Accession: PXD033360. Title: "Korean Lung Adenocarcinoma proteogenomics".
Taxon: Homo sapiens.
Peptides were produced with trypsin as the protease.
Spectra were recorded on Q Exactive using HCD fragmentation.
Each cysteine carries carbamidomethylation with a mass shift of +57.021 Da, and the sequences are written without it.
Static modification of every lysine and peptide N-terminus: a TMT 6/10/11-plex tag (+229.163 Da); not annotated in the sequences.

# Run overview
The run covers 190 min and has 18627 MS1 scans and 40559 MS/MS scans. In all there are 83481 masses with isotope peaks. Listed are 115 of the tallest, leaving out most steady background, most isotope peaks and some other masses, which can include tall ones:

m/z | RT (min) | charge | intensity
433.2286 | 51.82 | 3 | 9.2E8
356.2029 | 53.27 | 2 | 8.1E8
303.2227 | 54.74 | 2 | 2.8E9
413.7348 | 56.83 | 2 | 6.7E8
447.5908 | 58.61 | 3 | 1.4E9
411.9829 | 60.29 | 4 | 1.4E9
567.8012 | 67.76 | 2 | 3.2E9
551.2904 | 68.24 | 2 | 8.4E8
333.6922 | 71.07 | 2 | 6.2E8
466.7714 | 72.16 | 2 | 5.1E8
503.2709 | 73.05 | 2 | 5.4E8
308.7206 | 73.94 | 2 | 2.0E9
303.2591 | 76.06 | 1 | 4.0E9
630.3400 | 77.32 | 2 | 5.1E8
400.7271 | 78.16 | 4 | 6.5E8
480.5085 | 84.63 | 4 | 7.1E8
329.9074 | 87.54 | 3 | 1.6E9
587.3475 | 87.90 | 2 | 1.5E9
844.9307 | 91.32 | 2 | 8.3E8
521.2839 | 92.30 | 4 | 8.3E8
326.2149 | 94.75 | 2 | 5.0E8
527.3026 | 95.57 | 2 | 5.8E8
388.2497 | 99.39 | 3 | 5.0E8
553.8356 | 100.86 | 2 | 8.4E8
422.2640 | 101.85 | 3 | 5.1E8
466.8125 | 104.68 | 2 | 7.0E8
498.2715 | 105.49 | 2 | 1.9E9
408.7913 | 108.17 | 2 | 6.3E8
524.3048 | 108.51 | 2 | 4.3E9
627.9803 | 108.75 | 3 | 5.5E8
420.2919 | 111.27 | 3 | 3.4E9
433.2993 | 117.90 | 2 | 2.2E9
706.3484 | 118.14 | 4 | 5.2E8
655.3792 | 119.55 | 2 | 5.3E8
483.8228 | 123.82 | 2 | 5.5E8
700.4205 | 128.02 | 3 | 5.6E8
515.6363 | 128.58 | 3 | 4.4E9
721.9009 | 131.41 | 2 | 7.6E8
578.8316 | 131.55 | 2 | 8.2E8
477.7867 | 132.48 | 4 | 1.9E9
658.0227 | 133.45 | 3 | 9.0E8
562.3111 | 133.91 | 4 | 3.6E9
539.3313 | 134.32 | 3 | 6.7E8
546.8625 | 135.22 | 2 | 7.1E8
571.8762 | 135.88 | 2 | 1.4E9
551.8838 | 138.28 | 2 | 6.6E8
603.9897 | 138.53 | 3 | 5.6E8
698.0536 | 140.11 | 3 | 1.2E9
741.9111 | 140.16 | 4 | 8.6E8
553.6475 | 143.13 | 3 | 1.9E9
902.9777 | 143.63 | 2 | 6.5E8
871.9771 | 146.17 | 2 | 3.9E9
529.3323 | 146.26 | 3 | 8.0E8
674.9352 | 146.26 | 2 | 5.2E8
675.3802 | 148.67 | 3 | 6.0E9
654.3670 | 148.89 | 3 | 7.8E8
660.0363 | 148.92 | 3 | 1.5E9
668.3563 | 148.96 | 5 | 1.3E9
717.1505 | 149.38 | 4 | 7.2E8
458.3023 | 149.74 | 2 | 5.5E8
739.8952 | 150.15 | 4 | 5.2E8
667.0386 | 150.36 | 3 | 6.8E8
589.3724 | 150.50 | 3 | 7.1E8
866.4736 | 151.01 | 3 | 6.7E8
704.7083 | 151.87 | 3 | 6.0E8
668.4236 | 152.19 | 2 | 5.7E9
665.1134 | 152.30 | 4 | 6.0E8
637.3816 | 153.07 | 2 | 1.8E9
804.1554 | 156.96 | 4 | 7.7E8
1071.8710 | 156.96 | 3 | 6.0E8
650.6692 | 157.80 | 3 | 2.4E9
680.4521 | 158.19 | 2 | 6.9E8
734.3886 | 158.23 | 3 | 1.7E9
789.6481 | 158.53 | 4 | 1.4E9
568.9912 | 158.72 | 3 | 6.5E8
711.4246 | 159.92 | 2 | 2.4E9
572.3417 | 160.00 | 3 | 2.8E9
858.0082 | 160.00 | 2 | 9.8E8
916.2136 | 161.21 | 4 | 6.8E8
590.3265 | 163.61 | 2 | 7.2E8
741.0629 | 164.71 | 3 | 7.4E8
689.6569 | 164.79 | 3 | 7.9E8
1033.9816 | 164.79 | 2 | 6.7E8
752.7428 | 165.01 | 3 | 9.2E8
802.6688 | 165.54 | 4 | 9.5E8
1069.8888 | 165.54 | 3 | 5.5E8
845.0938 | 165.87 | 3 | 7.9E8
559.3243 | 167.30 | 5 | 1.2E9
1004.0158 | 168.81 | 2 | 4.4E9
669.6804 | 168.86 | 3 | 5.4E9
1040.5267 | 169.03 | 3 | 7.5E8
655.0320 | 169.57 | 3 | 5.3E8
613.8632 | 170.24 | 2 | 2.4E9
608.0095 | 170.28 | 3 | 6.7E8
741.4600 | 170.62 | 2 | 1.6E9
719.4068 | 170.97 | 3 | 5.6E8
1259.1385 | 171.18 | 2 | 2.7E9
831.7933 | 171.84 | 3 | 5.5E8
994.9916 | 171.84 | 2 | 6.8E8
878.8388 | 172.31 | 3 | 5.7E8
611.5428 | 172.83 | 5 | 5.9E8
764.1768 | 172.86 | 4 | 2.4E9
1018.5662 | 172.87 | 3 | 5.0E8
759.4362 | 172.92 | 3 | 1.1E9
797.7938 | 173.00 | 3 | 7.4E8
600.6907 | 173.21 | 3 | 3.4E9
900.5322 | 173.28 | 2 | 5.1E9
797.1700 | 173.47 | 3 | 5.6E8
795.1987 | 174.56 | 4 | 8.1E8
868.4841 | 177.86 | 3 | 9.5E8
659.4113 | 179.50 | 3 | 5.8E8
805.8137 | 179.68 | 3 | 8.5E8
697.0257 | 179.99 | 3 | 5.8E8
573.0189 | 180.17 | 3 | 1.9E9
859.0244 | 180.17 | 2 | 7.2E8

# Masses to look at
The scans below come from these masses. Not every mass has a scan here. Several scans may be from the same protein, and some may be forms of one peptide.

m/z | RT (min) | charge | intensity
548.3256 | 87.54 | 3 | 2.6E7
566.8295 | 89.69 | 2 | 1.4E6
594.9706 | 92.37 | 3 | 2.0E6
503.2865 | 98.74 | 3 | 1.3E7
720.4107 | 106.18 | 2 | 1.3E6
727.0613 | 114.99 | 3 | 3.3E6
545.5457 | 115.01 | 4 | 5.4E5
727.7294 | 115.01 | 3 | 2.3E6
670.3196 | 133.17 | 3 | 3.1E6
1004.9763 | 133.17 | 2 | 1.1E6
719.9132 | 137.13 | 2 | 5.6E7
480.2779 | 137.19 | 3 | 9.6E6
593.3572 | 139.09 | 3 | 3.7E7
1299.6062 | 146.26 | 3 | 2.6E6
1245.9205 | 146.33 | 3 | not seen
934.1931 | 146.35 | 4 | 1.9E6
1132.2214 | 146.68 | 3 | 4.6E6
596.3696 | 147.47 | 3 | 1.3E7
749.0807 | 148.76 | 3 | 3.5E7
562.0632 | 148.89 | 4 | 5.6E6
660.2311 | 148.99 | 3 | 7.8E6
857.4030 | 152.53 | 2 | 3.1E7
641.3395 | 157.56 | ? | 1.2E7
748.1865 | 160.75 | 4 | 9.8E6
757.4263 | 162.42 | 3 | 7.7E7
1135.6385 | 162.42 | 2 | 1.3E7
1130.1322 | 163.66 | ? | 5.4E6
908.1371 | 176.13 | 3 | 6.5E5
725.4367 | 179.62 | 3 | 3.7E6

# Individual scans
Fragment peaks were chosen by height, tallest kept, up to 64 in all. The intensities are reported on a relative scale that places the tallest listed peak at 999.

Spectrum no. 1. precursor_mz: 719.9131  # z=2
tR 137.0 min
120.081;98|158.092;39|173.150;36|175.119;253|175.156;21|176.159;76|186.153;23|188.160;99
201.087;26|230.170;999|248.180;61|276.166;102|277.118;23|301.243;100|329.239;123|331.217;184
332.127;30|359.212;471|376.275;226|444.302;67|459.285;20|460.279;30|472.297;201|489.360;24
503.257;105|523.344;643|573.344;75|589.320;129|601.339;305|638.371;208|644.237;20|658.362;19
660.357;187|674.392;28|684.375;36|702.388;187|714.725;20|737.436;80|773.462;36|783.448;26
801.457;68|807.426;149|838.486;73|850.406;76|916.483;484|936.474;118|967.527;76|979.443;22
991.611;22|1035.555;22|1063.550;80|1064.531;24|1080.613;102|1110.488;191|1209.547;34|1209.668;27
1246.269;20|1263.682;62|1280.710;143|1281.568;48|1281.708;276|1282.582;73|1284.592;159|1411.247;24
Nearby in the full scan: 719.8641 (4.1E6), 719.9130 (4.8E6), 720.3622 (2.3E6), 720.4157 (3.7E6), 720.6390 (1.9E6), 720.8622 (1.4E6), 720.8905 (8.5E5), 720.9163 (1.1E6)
What each peak is:
120.08	F immonium
230.17	cleaved tag
331.22	a_1
359.21	b_1
376.28	y_1
444.30	a_2
472.30	b_2
523.34	y_2
573.34	a_3
601.34	b_3
638.37	y_3
674.39	a_4
684.38	b_4-H2O
702.39	b_4
737.44	y_4
773.46	a_5
783.45	b_5-H2O
801.46	b_5
838.49	y_5
916.48	b_6
967.53	y_6
1035.56	a_7
1063.55	b_7
1080.61	y_7
Candidates, best first:
1. ELETVDFK (prob. 99%)
Probable second peptide in the scan: VMEAFEQAER, 2+, precursor 719.86. Ions: y_1 175.12, b_2 460.28, y_4 503.26, b_3 589.32, b_4 660.36, b_5 807.43, y_7 850.41, b_6 936.47, y_8 979.44, b_7 1064.53, y_9 1110.49

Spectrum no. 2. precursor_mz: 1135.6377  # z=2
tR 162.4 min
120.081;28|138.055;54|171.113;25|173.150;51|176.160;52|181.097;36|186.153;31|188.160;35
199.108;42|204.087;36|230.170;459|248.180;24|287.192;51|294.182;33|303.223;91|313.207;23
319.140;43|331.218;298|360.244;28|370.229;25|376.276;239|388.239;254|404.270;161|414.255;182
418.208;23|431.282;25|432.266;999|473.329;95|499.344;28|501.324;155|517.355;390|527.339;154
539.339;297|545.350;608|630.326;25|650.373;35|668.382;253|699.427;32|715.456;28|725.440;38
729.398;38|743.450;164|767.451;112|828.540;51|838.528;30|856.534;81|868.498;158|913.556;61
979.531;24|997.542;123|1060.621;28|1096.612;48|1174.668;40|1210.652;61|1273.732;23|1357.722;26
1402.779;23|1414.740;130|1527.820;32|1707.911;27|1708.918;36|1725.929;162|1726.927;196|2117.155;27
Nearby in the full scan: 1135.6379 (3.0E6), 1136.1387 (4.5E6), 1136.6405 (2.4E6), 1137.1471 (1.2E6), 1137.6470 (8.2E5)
What each peak is:
120.08	F immonium
171.11	internal-IG
181.10	internal-PT-H2O
199.11	internal-PT
230.17	cleaved tag
303.22	a_1
319.14	internal-GFN
331.22	b_1
376.28	y_1
404.27	a_2
414.26	b_2-H2O
418.21	internal-GFNV
432.27	b_2
517.36	a_3
527.34	b_3-H2O
539.34	y_2
545.35	b_3
630.33	internal-PTIGFN
650.37	y_3-H2O
668.38	y_3
715.46	a_5
725.44	b_5-H2O
743.45	b_5
767.45	y_4
828.54	a_6
838.53	b_6-H2O
856.53	b_6
868.50	y_5
913.56	b_7
979.53	y_6-H2O
997.54	y_6
1060.62	b_8
1096.61	y_7
1174.67	b_9
1210.65	y_8
1273.73	b_10
1357.72	y_9
1402.78	b_11
1414.74	y_10
1527.82	y_11
1707.91	y_13-H2O
1708.92	y_13-H2O isotope
1725.93	y_13
1726.93	y_13 isotope
Candidates, best first:
1. TTIPTIGFNVETVEYK (prob. 99%)

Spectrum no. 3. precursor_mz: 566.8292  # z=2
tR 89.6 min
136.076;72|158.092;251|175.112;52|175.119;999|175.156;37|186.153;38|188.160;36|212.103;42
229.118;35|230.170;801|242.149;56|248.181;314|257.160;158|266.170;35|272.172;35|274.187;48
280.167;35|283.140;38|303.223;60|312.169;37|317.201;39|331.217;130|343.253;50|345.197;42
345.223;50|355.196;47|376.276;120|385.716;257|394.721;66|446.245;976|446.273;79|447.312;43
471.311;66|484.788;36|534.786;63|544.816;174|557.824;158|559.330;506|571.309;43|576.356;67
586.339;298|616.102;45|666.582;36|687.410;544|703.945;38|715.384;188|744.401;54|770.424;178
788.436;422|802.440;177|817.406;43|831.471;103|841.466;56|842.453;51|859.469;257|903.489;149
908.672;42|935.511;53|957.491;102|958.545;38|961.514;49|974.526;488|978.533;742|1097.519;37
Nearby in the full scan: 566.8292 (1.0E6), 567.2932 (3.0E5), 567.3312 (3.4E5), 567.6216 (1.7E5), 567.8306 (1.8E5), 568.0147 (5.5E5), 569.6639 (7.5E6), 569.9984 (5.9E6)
What each peak is:
158.09	y_1-NH3
175.12	y_1
229.12	internal-DI
230.17	cleaved tag
242.15	internal-IQ
257.16	y_2-NH3
274.19	y_2
303.22	a_1
331.22	b_1
345.22	y_3
446.25	b_2
446.27	y_4
557.82	precursor-H2O^2+
559.33	b_3
687.41	y_6
770.42	b_5-H2O
788.44	b_5
802.44	y_7
831.47	a_6
841.47	b_6-H2O
842.45	b_6-NH3
859.47	b_6
958.55	b_7
Candidates, best first:
1. TDIQTAVR (prob. 99%)

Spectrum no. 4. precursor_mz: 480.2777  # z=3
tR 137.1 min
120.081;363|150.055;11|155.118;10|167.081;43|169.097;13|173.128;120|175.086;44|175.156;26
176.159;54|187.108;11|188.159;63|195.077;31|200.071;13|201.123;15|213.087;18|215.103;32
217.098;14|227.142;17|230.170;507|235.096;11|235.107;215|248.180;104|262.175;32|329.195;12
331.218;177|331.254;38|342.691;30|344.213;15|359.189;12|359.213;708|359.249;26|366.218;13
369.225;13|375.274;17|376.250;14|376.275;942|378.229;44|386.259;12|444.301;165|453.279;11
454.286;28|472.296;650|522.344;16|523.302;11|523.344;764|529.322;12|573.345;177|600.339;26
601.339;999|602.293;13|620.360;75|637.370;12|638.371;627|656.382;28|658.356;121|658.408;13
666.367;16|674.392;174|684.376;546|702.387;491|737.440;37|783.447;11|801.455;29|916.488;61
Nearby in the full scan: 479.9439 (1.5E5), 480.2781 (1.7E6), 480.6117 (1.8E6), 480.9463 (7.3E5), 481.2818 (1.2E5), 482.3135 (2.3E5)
The same neutral mass as scan 1, in a different charge state and at about the same time. The peaks in common include scan 1's b_3, b_4, b_5, b_6, y_1, y_2, y_3 and y_4.
What each peak is:
120.08	F immonium
173.13	internal-TV-CO
187.11	internal-VD-CO
201.12	internal-TV
215.10	internal-VD
230.17	cleaved tag
262.18	y_2^2+
331.22	a_1
359.21	b_1
359.25	y_1-NH3
369.23	y_4^2+
376.28	y_1
444.30	a_2
454.29	b_2-H2O
472.30	b_2
523.34	y_2
573.35	a_3
601.34	b_3
620.36	y_3-H2O
638.37	y_3
674.39	a_4
684.38	b_4-H2O
702.39	b_4
737.44	y_4
783.45	b_5-H2O
801.46	b_5
916.49	b_6
Candidates, best first:
1. ELETVDFK (prob. 99%)

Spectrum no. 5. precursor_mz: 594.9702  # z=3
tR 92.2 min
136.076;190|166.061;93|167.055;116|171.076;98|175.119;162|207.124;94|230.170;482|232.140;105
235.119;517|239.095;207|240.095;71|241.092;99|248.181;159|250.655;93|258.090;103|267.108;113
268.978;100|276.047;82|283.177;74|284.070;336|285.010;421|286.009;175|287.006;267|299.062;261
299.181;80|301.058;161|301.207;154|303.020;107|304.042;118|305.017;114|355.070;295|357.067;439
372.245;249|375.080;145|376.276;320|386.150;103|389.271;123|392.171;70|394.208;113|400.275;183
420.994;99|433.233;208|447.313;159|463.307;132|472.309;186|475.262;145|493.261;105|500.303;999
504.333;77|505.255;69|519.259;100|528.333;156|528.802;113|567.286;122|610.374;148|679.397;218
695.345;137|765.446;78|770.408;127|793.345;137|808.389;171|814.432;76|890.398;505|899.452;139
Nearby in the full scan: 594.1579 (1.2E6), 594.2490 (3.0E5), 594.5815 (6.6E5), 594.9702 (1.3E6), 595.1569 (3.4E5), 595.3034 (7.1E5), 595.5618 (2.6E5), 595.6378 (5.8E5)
What each peak is:
175.12	y_1
230.17	cleaved tag
232.14	y_2
301.21	b_1
372.25	b_2
386.15	internal-QPC
392.17	y_3
394.21	internal-AQPP
472.31	a_3
500.30	b_3
505.26	y_4
765.45	b_6
793.35	y_6
890.40	y_7
Candidates, best first:
1. AAQPPAQPCQLCGR (prob. 99%)

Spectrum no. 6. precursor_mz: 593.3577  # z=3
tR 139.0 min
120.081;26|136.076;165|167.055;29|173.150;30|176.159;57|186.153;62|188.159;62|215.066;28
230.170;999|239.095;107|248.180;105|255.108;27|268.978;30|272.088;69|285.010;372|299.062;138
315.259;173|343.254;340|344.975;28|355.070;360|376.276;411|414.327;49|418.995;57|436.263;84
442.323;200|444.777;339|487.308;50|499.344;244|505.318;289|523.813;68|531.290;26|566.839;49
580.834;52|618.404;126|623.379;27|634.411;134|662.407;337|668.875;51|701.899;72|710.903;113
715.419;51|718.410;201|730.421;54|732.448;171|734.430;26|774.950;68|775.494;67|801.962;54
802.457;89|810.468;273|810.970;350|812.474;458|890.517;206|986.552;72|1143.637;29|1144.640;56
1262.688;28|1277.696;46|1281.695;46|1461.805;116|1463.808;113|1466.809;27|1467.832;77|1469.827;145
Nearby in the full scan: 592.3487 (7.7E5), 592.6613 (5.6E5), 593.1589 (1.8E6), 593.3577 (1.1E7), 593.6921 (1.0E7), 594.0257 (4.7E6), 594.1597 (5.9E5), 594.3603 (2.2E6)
What each peak is:
136.08	Y immonium
230.17	cleaved tag
315.26	a_1
343.25	b_1
376.28	y_1
414.33	a_2
436.26	y_5-NH3^2+
442.32	b_2
444.78	y_5^2+
487.31	y_2-H2O
499.34	b_3
505.32	y_2
523.81	b_7^2+
580.83	b_8^2+
618.40	y_3
634.41	a_4
662.41	b_4
668.88	y_9^2+
701.90	b_10^2+
715.42	y_4-NH3
718.41	y_10^2+
732.45	y_4
775.49	b_5
890.52	b_6
986.55	y_6-NH3
1143.64	b_8-NH3
1262.69	y_8-NH3
Candidates, best first:
1. LVGYLDRNLEK (prob. 99%)

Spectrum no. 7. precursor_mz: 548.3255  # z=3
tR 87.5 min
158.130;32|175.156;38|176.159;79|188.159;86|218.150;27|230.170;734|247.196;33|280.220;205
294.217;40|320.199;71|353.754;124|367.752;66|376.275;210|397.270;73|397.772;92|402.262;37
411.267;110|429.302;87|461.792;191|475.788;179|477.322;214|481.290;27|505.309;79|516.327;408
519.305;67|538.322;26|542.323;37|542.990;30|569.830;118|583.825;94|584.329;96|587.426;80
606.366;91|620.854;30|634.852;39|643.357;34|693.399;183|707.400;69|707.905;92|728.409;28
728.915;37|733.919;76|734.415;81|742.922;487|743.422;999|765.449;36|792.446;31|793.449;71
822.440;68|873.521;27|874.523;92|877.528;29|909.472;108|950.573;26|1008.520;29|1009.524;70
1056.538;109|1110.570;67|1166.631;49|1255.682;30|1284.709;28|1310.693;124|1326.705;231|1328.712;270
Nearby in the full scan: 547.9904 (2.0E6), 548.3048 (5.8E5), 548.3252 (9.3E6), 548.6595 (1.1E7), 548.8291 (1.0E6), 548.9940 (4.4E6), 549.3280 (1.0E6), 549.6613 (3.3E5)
What each peak is:
230.17	cleaved tag
294.22	b_1^2+
367.75	b_2^2+
376.28	y_1
402.26	b_3-H2O^2+
411.27	b_3^2+
475.79	b_4^2+
477.32	y_2
519.31	b_5^2+
542.32	precursor-H2O^3+
583.83	b_6^2+
584.33	b_6^2+ isotope
587.43	b_1
606.37	y_3
693.40	y_4
822.44	y_5
909.47	y_6
950.57	b_4
1056.54	y_7
Candidates, best first:
1. KFSESETK (prob. 99%)

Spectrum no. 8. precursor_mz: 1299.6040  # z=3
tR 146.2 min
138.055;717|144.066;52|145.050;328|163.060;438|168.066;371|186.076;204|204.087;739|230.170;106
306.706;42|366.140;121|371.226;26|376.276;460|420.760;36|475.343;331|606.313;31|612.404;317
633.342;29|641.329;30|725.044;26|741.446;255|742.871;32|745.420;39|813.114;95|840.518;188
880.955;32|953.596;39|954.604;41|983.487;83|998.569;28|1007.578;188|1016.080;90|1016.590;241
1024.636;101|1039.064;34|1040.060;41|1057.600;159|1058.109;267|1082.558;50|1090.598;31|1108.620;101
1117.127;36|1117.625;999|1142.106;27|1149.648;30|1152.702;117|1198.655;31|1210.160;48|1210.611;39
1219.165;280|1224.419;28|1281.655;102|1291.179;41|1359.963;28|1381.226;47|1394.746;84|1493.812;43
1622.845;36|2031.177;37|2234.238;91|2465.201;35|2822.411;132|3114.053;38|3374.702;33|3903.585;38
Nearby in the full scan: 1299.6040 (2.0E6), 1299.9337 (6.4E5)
What each peak is:
138.06	HexNAc fragment
144.07	HexNAc fragment
168.07	HexNAc-2H2O
186.08	HexNAc-H2O
204.09	HexNAc
230.17	cleaved tag
306.71	y_3^2+
366.14	HexHexNAc
371.23	y_4^2+
376.28	y_1
420.76	y_5^2+
475.34	y_2
612.40	y_3
633.34	b_4
741.45	y_4
745.42	Y1^3+
813.11	Y2^3+
840.52	y_5
953.60	y_6
954.60	y_6 isotope
1016.08	Y0^2+
1016.59	Y0^2+ isotope
1024.64	y_7
1117.63	Y1^2+
1152.70	y_8
1219.17	Y2^2+
1381.23	Y4^2+
2031.18	Y0
2234.24	Y1
Candidates, best first:
1. TN(HexNAc2Hex9)STFVQALVEHVK selected as M+1 (prob. 90%)

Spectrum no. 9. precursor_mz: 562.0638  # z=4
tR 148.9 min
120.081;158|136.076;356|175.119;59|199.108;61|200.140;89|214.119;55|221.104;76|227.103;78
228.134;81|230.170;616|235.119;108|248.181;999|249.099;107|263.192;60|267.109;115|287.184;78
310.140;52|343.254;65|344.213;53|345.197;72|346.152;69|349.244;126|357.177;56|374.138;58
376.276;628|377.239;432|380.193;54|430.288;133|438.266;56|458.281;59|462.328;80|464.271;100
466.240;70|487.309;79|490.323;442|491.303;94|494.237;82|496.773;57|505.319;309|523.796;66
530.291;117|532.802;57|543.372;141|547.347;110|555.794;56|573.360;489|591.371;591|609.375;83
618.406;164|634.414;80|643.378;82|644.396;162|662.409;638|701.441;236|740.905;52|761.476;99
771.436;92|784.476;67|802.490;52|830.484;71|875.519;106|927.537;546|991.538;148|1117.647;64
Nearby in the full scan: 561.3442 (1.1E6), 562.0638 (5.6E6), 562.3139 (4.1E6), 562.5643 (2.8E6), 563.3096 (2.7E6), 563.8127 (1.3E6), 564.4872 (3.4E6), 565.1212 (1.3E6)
What each peak is:
120.08	F immonium
199.11	internal-PE-CO
200.14	internal-NL-CO
214.12	internal-VN
227.10	internal-PE
228.13	internal-NL
230.17	cleaved tag
235.12	internal-HP
249.10	internal-EH-H2O
267.11	internal-EH
349.24	a_1
357.18	internal-NLE
374.14	internal-PEM(ox)
376.28	y_1
377.24	b_1
380.19	internal-LEH
462.33	a_2
487.31	y_2-H2O
490.32	b_2
494.24	internal-NLEH
505.32	y_2
555.79	y_7-H2O^2+
573.36	b_3-H2O
591.37	b_3
618.41	y_3
634.41	a_4
644.40	b_4-H2O
662.41	b_4
701.44	y_4-CH4SO
740.91	b_11^2+
761.48	b_5
830.48	y_5-CH4SO
875.52	b_6
927.54	y_6-CH4SO
991.54	y_6
1117.65	b_8
Candidates, best first:
1. FLTAVNLEHPEM(ox)LEK (prob. 99%)

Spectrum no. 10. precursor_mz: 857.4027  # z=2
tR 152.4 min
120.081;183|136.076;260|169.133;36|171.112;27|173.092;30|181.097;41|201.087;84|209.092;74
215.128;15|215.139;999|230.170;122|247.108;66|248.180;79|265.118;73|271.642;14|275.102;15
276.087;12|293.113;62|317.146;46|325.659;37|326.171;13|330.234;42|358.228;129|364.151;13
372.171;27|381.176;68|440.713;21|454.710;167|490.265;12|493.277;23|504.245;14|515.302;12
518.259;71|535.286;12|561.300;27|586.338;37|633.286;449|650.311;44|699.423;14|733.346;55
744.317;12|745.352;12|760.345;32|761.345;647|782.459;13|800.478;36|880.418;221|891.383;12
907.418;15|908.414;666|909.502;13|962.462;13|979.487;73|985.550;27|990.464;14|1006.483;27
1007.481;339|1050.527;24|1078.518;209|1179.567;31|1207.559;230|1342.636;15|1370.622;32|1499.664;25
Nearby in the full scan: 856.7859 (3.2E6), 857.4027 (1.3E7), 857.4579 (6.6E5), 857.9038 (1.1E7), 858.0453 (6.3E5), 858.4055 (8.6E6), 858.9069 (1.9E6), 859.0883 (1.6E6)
What each peak is:
120.08	F immonium
136.08	Y immonium
171.11	internal-VA
173.09	internal-AE-CO
201.09	internal-AE
215.14	y_2
230.17	cleaved tag
265.12	internal-EY-CO
275.10	internal-EY-H2O
293.11	internal-EY
326.17	y_3-H2O
330.23	a_1
358.23	b_1
364.15	internal-AEY
490.27	a_2
518.26	b_2
633.29	b_3
733.35	a_4
744.32	b_4-NH3
761.35	b_4
880.42	a_5
891.38	b_5-NH3
908.41	b_5
979.49	a_6
990.46	b_6-NH3
1007.48	b_6
1050.53	a_7
1078.52	b_7
1179.57	a_8
1207.56	b_8
1342.64	a_9
1370.62	b_9
1499.66	b_10
Candidates, best first:
1. QCDQFVAEYEPV (prob. 99%)

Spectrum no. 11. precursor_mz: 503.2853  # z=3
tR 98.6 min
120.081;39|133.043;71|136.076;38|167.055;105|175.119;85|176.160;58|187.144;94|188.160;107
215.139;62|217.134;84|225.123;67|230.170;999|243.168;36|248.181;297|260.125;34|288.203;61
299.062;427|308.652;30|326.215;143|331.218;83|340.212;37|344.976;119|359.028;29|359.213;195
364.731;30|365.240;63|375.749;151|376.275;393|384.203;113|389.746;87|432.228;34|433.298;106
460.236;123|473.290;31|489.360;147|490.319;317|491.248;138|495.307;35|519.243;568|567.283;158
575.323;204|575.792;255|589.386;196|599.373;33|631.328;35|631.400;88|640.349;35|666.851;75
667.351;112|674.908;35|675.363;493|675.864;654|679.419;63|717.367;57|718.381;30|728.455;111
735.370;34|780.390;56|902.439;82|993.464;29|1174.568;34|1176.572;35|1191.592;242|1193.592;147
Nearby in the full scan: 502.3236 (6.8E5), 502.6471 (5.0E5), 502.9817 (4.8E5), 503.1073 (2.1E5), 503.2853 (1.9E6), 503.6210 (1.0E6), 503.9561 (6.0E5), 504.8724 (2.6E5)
What each peak is:
120.08	F immonium
133.04	C(cam) immonium
230.17	cleaved tag
331.22	a_1
359.21	b_1
364.73	y_4-NH3^2+
376.28	y_1
460.24	b_5^2+
473.29	y_2-NH3
490.32	y_2
491.25	a_2
495.31	y_6^2+
519.24	b_2
575.32	y_7^2+
589.39	y_3
728.46	y_4-NH3
902.44	b_5-NH3
Candidates, best first:
1. ECPFRVNK (prob. 99%)

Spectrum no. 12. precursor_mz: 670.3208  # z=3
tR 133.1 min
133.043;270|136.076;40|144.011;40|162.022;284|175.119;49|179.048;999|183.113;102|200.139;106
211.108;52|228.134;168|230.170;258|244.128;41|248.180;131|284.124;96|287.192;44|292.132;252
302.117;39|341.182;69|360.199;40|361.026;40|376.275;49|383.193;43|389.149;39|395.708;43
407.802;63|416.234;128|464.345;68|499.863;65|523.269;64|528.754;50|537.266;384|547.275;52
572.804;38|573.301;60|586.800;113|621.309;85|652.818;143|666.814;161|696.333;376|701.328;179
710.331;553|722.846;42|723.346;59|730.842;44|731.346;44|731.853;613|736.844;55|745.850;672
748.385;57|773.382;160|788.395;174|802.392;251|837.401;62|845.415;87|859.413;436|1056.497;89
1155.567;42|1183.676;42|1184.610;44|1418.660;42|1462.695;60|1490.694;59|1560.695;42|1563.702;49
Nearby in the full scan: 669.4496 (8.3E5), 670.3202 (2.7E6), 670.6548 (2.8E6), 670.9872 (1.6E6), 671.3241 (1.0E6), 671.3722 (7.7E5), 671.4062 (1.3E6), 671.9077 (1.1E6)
What each peak is:
133.04	C(cam) immonium
179.05	y_1
200.14	internal-LN-CO
228.13	internal-LN
230.17	cleaved tag
284.12	internal-PGE
287.19	b_1
292.13	y_2
383.19	internal-PGEV
389.15	y_3-NH3
395.71	b_5^2+
416.23	b_2
528.75	b_8-NH3^2+
537.27	b_8^2+
547.28	b_3
586.80	b_9^2+
666.81	b_10^2+
701.33	b_11-H2O^2+
710.33	b_11^2+
736.84	b_12-H2O^2+
745.85	b_12^2+
773.38	b_5-NH3
802.39	b_13^2+
859.41	b_14^2+
1056.50	b_8-NH3
1155.57	b_9-NH3
1462.70	a_12
1490.69	b_12
Candidates, best first:
1. GEMSRPGEVCSALNLC (prob. 99%)

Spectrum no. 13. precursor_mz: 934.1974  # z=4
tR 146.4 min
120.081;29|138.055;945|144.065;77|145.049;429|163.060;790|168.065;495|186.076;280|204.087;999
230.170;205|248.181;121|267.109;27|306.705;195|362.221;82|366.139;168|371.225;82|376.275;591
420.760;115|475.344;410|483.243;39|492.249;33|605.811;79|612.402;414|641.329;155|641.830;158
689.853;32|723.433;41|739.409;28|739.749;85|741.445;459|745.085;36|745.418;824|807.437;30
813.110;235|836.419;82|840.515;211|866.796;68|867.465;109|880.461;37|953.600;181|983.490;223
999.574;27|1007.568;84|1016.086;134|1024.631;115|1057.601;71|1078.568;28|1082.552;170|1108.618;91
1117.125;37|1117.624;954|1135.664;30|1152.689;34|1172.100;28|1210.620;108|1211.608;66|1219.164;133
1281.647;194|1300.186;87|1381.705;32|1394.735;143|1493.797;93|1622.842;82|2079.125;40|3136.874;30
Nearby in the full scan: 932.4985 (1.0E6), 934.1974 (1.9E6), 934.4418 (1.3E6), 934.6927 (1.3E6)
What each peak is:
120.08	F immonium
138.06	HexNAc fragment
144.07	HexNAc fragment
168.07	HexNAc-2H2O
186.08	HexNAc-H2O
204.09	HexNAc
230.17	cleaved tag
267.11	internal-EH
306.71	y_3^2+
362.22	y_4-H2O^2+
366.14	HexHexNAc
371.23	y_4^2+
376.28	y_1
420.76	y_5^2+
475.34	y_2
612.40	y_3
723.43	y_4-H2O
741.45	y_4
745.42	Y1^3+
813.11	Y2^3+
840.52	y_5
953.60	y_6
1016.09	Y0^2+
1024.63	y_7
1078.57	b_8
1117.62	Y1^2+
1135.66	y_8-NH3
1152.69	y_8
1219.16	Y2^2+
1300.19	Y3^2+
Candidates, best first:
1. TN(HexNAc2Hex8)STFVQALVEHVK (prob. 90%)

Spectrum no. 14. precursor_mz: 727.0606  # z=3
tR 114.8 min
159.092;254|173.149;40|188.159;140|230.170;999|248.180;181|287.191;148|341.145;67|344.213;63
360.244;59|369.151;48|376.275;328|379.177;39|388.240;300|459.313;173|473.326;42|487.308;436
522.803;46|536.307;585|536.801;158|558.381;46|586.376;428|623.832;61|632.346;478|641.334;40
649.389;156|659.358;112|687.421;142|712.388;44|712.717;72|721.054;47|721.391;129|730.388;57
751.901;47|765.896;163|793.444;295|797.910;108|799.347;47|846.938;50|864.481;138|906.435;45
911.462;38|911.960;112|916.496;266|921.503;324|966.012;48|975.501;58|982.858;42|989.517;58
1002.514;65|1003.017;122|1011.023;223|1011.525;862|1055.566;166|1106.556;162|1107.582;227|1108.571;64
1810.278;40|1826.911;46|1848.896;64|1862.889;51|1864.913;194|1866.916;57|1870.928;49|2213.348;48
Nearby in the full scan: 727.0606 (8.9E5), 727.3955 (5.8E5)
What each peak is:
159.09	W immonium
230.17	cleaved tag
287.19	b_1
360.24	a_2
376.28	y_1
388.24	b_2
459.31	a_3
487.31	b_3
536.31	y_2
536.80	b_8^2+
558.38	a_4
586.38	b_4
623.83	y_9-NH3^2+
632.35	y_9^2+
649.39	y_3
687.42	b_5
721.05	precursor-H2O^3+
721.39	precursor-NH3^3+
765.90	b_13^2+
793.44	y_5
846.94	y_13^2+
864.48	y_6
916.50	b_7
921.50	y_7
1055.57	b_8-NH3
1107.58	y_8
Candidates, best first:
1. GTVVTNDRWGAGSICK (prob. 99%)

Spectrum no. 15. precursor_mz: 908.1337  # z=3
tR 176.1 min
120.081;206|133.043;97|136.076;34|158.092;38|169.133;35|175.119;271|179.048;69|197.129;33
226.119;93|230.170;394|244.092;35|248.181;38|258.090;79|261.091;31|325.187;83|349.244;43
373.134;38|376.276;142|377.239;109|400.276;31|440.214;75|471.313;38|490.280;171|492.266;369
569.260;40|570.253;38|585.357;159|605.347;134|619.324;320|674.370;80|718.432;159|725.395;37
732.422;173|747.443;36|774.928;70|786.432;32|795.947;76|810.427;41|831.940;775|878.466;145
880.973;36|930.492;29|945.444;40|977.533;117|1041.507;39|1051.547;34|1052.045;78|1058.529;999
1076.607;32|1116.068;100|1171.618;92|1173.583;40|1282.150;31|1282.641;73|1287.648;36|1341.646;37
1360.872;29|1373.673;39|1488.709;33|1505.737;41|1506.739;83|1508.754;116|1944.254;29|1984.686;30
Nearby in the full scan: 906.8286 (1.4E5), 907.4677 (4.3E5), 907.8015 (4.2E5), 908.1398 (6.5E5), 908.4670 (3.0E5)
What each peak is:
120.08	F immonium
133.04	C(cam) immonium
158.09	y_1-NH3
169.13	internal-PV-CO
175.12	y_1
197.13	internal-PV
230.17	cleaved tag
244.09	internal-QD
261.09	internal-EM
325.19	internal-PVQ
349.24	a_1
373.13	internal-QDE
377.24	b_1
440.21	internal-DPVQ
490.28	y_4
492.27	b_2
569.26	internal-PVQDE
605.35	b_3
619.32	y_5
674.37	b_9^2+
718.43	b_4
831.94	b_12^2+
878.47	b_5
977.53	b_6
1041.51	y_9-NH3
1051.55	b_16^2+
1052.05	b_16^2+ isotope
1058.53	y_9
1076.61	b_7
1116.07	b_17^2+
1373.67	y_12
1488.71	y_13
Candidates, best first:
1. FDILCVVRDTVDPVQDEMLAR selected as M+2 (prob. 90%)

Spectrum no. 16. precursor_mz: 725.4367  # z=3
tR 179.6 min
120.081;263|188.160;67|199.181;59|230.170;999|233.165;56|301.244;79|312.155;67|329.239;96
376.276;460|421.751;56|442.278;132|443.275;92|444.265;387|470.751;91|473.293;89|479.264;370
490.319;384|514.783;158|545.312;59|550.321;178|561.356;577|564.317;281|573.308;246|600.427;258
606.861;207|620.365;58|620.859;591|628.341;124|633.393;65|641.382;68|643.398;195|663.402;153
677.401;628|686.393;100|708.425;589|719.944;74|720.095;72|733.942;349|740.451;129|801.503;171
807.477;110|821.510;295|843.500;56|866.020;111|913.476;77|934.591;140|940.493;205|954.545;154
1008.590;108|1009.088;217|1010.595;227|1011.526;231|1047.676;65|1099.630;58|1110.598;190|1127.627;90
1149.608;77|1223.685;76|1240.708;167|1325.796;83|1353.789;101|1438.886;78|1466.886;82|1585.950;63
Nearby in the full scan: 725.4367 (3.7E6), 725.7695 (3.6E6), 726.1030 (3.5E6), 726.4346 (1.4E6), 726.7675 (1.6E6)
What each peak is:
120.08	F immonium
230.17	cleaved tag
301.24	a_1
329.24	b_1
376.28	y_1
421.75	b_5^2+
444.27	b_2
470.75	b_6-NH3^2+
473.29	y_2-NH3
479.26	b_6^2+
490.32	y_2
514.78	b_7^2+
545.31	a_3
561.36	y_3
564.32	b_8^2+
573.31	b_3
620.86	b_9^2+
677.40	b_10^2+
686.39	b_4
708.43	y_4
733.94	b_11^2+
801.50	y_12^2+
807.48	b_12^2+
821.51	y_5
866.02	y_13^2+
934.59	y_6
940.49	b_6-NH3
1011.53	b_7-NH3
1047.68	y_7
1099.63	a_8
1110.60	b_8-NH3
1127.63	b_8
1223.69	b_9-NH3
1240.71	b_9
1325.80	a_10
1353.79	b_10
1438.89	a_11
1466.89	b_11
Candidates, best first:
1. VDELRDAVLLLFANK (prob. 99%)

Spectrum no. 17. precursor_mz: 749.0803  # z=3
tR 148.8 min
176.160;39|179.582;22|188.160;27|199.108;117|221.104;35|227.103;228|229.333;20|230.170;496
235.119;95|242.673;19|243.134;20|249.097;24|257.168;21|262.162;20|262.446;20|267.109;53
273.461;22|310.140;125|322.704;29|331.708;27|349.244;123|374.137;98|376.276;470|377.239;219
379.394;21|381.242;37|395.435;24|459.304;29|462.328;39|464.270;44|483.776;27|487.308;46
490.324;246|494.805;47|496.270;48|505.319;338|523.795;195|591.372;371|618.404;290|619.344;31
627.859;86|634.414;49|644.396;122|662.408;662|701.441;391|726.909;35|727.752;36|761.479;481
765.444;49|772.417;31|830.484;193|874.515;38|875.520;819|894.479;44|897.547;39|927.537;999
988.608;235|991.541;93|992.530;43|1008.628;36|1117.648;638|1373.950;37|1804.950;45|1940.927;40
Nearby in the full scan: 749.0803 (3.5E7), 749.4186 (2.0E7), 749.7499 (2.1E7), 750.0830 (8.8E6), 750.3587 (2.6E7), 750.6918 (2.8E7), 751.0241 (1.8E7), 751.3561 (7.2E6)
Same neutral mass as scan 9, in a different charge state and at about the same time. Shared peaks include scan 9's b_4, b_5, b_6, b_8, y_1, y_2, y_3 and y_6.
What each peak is:
199.11	internal-PE-CO
227.10	internal-PE
230.17	cleaved tag
235.12	internal-HP
243.13	internal-LE
249.10	internal-EH-H2O
267.11	internal-EH
349.24	a_1
374.14	internal-PEM(ox)
376.28	y_1
377.24	b_1
462.33	a_2
464.27	y_6-CH4SO^2+
487.31	y_2-H2O
490.32	b_2
496.27	y_6^2+
505.32	y_2
591.37	b_3
618.40	y_3
619.34	b_9-NH3^2+
627.86	b_9^2+
634.41	a_4
644.40	b_4-H2O
662.41	b_4
701.44	y_4-CH4SO
727.75	precursor-CH4SO^3+
761.48	b_5
765.44	y_4
830.48	y_5-CH4SO
875.52	b_6
894.48	y_5
927.54	y_6-CH4SO
988.61	b_7
991.54	y_6
1117.65	b_8
Candidates, best first:
1. FLTAVNLEHPEM(ox)LEK (prob. 99%)

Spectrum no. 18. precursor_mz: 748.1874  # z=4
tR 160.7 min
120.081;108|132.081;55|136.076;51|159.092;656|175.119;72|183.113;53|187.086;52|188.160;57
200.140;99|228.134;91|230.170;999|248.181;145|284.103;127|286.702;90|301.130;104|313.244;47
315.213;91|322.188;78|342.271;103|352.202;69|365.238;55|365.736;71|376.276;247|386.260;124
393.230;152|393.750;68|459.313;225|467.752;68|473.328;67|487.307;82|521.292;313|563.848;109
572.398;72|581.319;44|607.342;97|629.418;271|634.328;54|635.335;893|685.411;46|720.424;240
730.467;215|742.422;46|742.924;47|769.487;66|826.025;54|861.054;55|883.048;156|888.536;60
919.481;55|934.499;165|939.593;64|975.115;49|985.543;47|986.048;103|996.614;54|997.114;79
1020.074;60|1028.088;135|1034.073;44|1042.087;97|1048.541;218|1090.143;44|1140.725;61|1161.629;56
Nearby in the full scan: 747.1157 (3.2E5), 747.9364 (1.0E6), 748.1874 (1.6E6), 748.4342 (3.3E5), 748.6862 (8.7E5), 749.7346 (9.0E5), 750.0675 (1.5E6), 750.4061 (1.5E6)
What each peak is:
136.08	Y immonium
159.09	W immonium
230.17	cleaved tag
365.24	a_1
376.28	y_1
393.23	b_1
459.31	y_2-CH4SO
521.29	b_2
572.40	y_3-CH4SO
607.34	a_3
629.42	y_4-CH4SO
635.34	b_3
730.47	y_5-CH4SO
934.50	b_5
985.54	b_14^2+
986.05	b_14^2+ isotope
1042.09	b_15^2+
1048.54	b_6
1140.73	y_9-CH4SO
1161.63	b_7
Candidates, best first:
1. YQNIWNINLQLRPSLITGIM(ox)K (prob. 90%)

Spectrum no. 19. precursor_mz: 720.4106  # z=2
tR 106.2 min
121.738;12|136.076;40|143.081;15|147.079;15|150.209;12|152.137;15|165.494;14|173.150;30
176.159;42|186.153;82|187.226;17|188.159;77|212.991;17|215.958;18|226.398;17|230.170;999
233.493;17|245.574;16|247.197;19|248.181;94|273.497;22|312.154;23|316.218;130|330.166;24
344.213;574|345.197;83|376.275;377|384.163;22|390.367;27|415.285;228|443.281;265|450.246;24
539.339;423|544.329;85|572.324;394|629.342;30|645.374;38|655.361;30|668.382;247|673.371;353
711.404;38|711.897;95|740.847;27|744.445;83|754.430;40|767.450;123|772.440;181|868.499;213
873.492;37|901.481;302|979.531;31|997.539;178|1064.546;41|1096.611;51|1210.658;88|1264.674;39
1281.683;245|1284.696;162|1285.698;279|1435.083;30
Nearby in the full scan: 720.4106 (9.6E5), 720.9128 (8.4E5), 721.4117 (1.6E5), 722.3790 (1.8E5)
Against scan 2, this peptide measures about 830.45 Da lighter. Recurring here: that scan's y_1, y_2, y_3, y_4, y_5, y_6 and y_7. Shifted by that mass: scan 2's b_9 to 344.21 (b_1 here), b_10 to 443.28 (b_2 here), b_11 to 572.32 (b_3 here).
What each peak is:
136.08	Y immonium
230.17	cleaved tag
312.15	internal-VET-H2O
316.22	a_1
330.17	internal-VET
344.21	b_1
376.28	y_1
415.29	a_2
443.28	b_2
539.34	y_2
544.33	a_3
572.32	b_3
645.37	a_4
655.36	b_4-H2O
668.38	y_3
673.37	b_4
711.40	precursor-H2O^2+
711.90	precursor-NH3^2+
744.45	a_5
754.43	b_5-H2O
767.45	y_4
772.44	b_5
868.50	y_5
873.49	a_6
901.48	b_6
979.53	y_6-H2O
997.54	y_6
1064.55	b_7
1096.61	y_7
Candidates, best first:
1. NVETVEYK (prob. 99%)

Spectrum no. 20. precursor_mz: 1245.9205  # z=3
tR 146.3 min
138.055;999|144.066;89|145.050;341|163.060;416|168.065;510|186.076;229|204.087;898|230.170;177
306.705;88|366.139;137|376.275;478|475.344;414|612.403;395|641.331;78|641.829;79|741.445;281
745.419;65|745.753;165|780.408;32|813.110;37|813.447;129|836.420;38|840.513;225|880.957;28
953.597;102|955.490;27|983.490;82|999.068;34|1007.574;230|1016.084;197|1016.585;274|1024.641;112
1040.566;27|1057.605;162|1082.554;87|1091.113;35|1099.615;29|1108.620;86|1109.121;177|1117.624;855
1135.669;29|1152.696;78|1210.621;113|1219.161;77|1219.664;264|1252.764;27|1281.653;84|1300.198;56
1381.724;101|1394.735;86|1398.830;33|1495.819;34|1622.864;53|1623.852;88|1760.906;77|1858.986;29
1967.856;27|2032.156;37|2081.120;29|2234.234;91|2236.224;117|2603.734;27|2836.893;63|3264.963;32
What each peak is:
138.06	HexNAc fragment
144.07	HexNAc fragment
168.07	HexNAc-2H2O
186.08	HexNAc-H2O
204.09	HexNAc
230.17	cleaved tag
306.71	y_3^2+
366.14	HexHexNAc
376.28	y_1
475.34	y_2
612.40	y_3
741.45	y_4
745.42	Y1^3+
745.75	Y1^3+ isotope
780.41	b_5
813.11	Y2^3+
813.45	Y2^3+ isotope
840.51	y_5
953.60	y_6
1016.08	Y0^2+
1016.59	Y0^2+ isotope
1024.64	y_7
1117.62	Y1^2+
1135.67	y_8-NH3
1152.70	y_8
1219.16	Y2^2+
1219.66	Y2^2+ isotope
1300.20	Y3^2+
1398.83	y_10
2234.23	Y1
Candidates, best first:
1. TN(HexNAc2Hex8)STFVQALVEHVK selected as M+2 (prob. 90%)

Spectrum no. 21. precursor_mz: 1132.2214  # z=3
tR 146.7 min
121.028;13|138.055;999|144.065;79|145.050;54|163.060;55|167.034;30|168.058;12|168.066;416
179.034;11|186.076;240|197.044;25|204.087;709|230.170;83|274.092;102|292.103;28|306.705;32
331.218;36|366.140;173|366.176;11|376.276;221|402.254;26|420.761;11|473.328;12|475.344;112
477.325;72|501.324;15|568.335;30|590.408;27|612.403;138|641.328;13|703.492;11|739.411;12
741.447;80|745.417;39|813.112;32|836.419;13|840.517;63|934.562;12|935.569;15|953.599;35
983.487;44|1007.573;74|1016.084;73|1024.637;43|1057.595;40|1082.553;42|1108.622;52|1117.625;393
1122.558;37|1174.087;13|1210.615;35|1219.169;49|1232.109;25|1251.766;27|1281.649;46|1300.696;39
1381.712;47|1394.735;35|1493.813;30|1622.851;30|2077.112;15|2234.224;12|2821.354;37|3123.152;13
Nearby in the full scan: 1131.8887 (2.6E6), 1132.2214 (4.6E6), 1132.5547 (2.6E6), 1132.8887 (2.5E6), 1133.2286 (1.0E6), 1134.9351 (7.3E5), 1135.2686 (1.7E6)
What each peak is:
138.06	HexNAc fragment
144.07	HexNAc fragment
168.07	HexNAc-2H2O
186.08	HexNAc-H2O
204.09	HexNAc
230.17	cleaved tag
306.71	y_3^2+
331.22	b_1
366.14	HexHexNAc
366.18	internal-VEH
376.28	y_1
420.76	y_5^2+
475.34	y_2
568.34	y_8-NH3^2+
612.40	y_3
741.45	y_4
745.42	Y1^3+
813.11	Y2^3+
840.52	y_5
953.60	y_6
1016.08	Y0^2+
1024.64	y_7
1117.63	Y1^2+
1219.17	Y2^2+
1251.77	y_9
Candidates, best first:
1. TNSTFVQALVEHVK plus an N-glycan near 1362 Da; its composition is open, taking the precursor as the M+1 isotope peak (prob. 90%)

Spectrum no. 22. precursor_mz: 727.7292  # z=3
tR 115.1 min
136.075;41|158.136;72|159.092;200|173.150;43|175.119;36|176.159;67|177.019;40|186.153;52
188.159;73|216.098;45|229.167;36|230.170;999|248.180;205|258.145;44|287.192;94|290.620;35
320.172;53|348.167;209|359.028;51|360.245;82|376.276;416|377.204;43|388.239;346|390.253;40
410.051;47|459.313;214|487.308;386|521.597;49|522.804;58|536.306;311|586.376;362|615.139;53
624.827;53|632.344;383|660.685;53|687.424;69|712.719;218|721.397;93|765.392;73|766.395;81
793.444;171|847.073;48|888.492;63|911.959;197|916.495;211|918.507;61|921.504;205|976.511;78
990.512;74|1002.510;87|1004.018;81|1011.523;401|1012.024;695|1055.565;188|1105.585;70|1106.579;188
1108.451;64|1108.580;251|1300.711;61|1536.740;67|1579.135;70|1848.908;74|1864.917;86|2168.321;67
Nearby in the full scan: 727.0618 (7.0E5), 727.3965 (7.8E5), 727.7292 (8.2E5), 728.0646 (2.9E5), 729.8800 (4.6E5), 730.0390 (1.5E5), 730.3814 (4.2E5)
What each peak is:
159.09	W immonium
216.10	internal-AGS
230.17	cleaved tag
258.15	internal-GSI
287.19	b_1
360.25	a_2
376.28	y_1
388.24	b_2
459.31	a_3
487.31	b_3
536.31	y_2
586.38	b_4
632.34	y_9^2+
687.42	b_5
793.44	y_5
916.50	b_7
921.50	y_7
1055.57	b_8-NH3
Candidates, best first:
1. GTVVTNDRWGAGSICK selected as M+2 (prob. 99%)

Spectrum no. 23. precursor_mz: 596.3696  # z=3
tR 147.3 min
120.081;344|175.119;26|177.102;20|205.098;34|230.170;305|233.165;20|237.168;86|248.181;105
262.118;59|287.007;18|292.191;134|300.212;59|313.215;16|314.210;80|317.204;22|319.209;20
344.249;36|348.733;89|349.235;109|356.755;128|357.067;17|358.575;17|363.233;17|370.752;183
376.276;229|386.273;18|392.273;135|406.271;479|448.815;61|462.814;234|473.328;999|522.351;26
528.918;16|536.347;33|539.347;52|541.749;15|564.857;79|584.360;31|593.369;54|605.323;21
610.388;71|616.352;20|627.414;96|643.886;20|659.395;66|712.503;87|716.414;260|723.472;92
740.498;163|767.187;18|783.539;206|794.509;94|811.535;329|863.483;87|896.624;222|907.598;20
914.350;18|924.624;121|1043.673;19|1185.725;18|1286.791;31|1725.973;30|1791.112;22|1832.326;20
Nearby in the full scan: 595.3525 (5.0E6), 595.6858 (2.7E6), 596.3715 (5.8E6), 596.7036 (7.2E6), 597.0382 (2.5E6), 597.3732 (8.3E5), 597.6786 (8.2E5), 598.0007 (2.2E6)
What each peak is:
120.08	F immonium
177.10	internal-FG-CO
205.10	internal-FG
230.17	cleaved tag
237.17	y_2^2+
262.12	internal-FGG
314.21	b_4^2+
370.75	b_5^2+
376.28	y_1
386.27	b_1
406.27	b_6^2+
462.81	b_7^2+
473.33	y_2
536.35	b_8^2+
539.35	b_3-NH3
564.86	b_9^2+
584.36	y_3-H2O
593.37	b_10^2+
610.39	b_4-NH3
627.41	b_4
659.40	y_4
712.50	a_5
716.41	y_5
723.47	b_5-NH3
740.50	b_5
783.54	a_6
794.51	b_6-NH3
811.54	b_6
863.48	y_6
896.62	a_7
907.60	b_7-NH3
924.62	b_7
1185.73	b_10
Candidates, best first:
1. RGLALALFGGEPK (prob. 99%)

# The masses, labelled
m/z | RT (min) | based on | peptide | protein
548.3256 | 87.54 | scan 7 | KFSESETK | SERPINB5
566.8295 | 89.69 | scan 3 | TDIQTAVR | PSAP
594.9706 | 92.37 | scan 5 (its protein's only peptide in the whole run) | AAQPPAQPCQLCGR | ZNF428 (rests on one peptide)
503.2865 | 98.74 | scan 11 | ECPFRVNK | SERPINB5
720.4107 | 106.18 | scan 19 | NVETVEYK | ARF4 (or a close relative)
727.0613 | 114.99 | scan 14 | GTVVTNDRWGAGSICK | FUCA2
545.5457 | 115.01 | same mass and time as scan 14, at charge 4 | GTVVTNDRWGAGSICK | FUCA2
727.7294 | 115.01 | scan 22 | GTVVTNDRWGAGSICK selected as M+2 | FUCA2
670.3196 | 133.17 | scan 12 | GEMSRPGEVCSALNLC | PSAP
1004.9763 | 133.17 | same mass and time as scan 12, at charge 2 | GEMSRPGEVCSALNLC | PSAP
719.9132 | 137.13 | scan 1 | ELETVDFK | SERPINB5
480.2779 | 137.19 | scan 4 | ELETVDFK | SERPINB5
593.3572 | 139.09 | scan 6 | LVGYLDRNLEK | PSAP
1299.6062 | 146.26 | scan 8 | TN(HexNAc2Hex9)STFVQALVEHVK selected as M+1 | PSAP
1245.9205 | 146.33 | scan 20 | TN(HexNAc2Hex8)STFVQALVEHVK selected as M+2 | PSAP
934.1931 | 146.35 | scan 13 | TN(HexNAc2Hex8)STFVQALVEHVK | PSAP
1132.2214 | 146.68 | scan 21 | TNSTFVQALVEHVK carrying about 1362 Da of N-glycan of unsettled composition, taking the precursor as the M+1 isotope peak | PSAP
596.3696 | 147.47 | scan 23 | RGLALALFGGEPK | MCM2
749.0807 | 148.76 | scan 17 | FLTAVNLEHPEM(ox)LEK | GSTK1
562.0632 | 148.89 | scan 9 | FLTAVNLEHPEM(ox)LEK | GSTK1
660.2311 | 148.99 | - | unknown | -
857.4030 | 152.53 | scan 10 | QCDQFVAEYEPV | PSAP
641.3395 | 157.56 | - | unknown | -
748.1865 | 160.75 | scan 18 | YQNIWNINLQLRPSLITGIM(ox)K | GSTK1
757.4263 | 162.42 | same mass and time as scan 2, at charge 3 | TTIPTIGFNVETVEYK | ARF4 (or a close relative)
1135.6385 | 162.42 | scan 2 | TTIPTIGFNVETVEYK | ARF4 (or a close relative)
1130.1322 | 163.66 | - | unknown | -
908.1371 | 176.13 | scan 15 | FDILCVVRDTVDPVQDEMLAR selected as M+2 | MCM2
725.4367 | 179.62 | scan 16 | VDELRDAVLLLFANK | ARF4

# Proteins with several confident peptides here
- Scans 1, 4, 7 and 11: 3 peptides of Serpin B5 (SERPINB5, P36952). These scans cover residues 115-122 and 174-189 of its 375 residues.
- Scans 2, 16 and 19: 3 peptides of ADP-ribosylation factor 4 (ARF4, P18085). These scans cover residues 44-59 and 113-127 of its 180 residues. 2 of the peptides could also come from a close relative.
- Scans 3, 6, 8, 10, 12, 13, 20 and 21: 5 peptides of Prosaposin (PSAP, P07602). These scans cover residues 123-138, 206-227, 415-425 and 450-461 of its 524 residues.
- Scans 9, 17 and 18: 2 peptides of Glutathione S-transferase kappa 1 (GSTK1, Q9Y2Q3). These scans cover residues 29-49 and 102-116 of its 226 residues.
- Scans 15 and 23: 2 peptides of DNA replication licensing factor MCM2 (MCM2, P49736). These scans cover residues 493-505 and 657-677 of its 904 residues.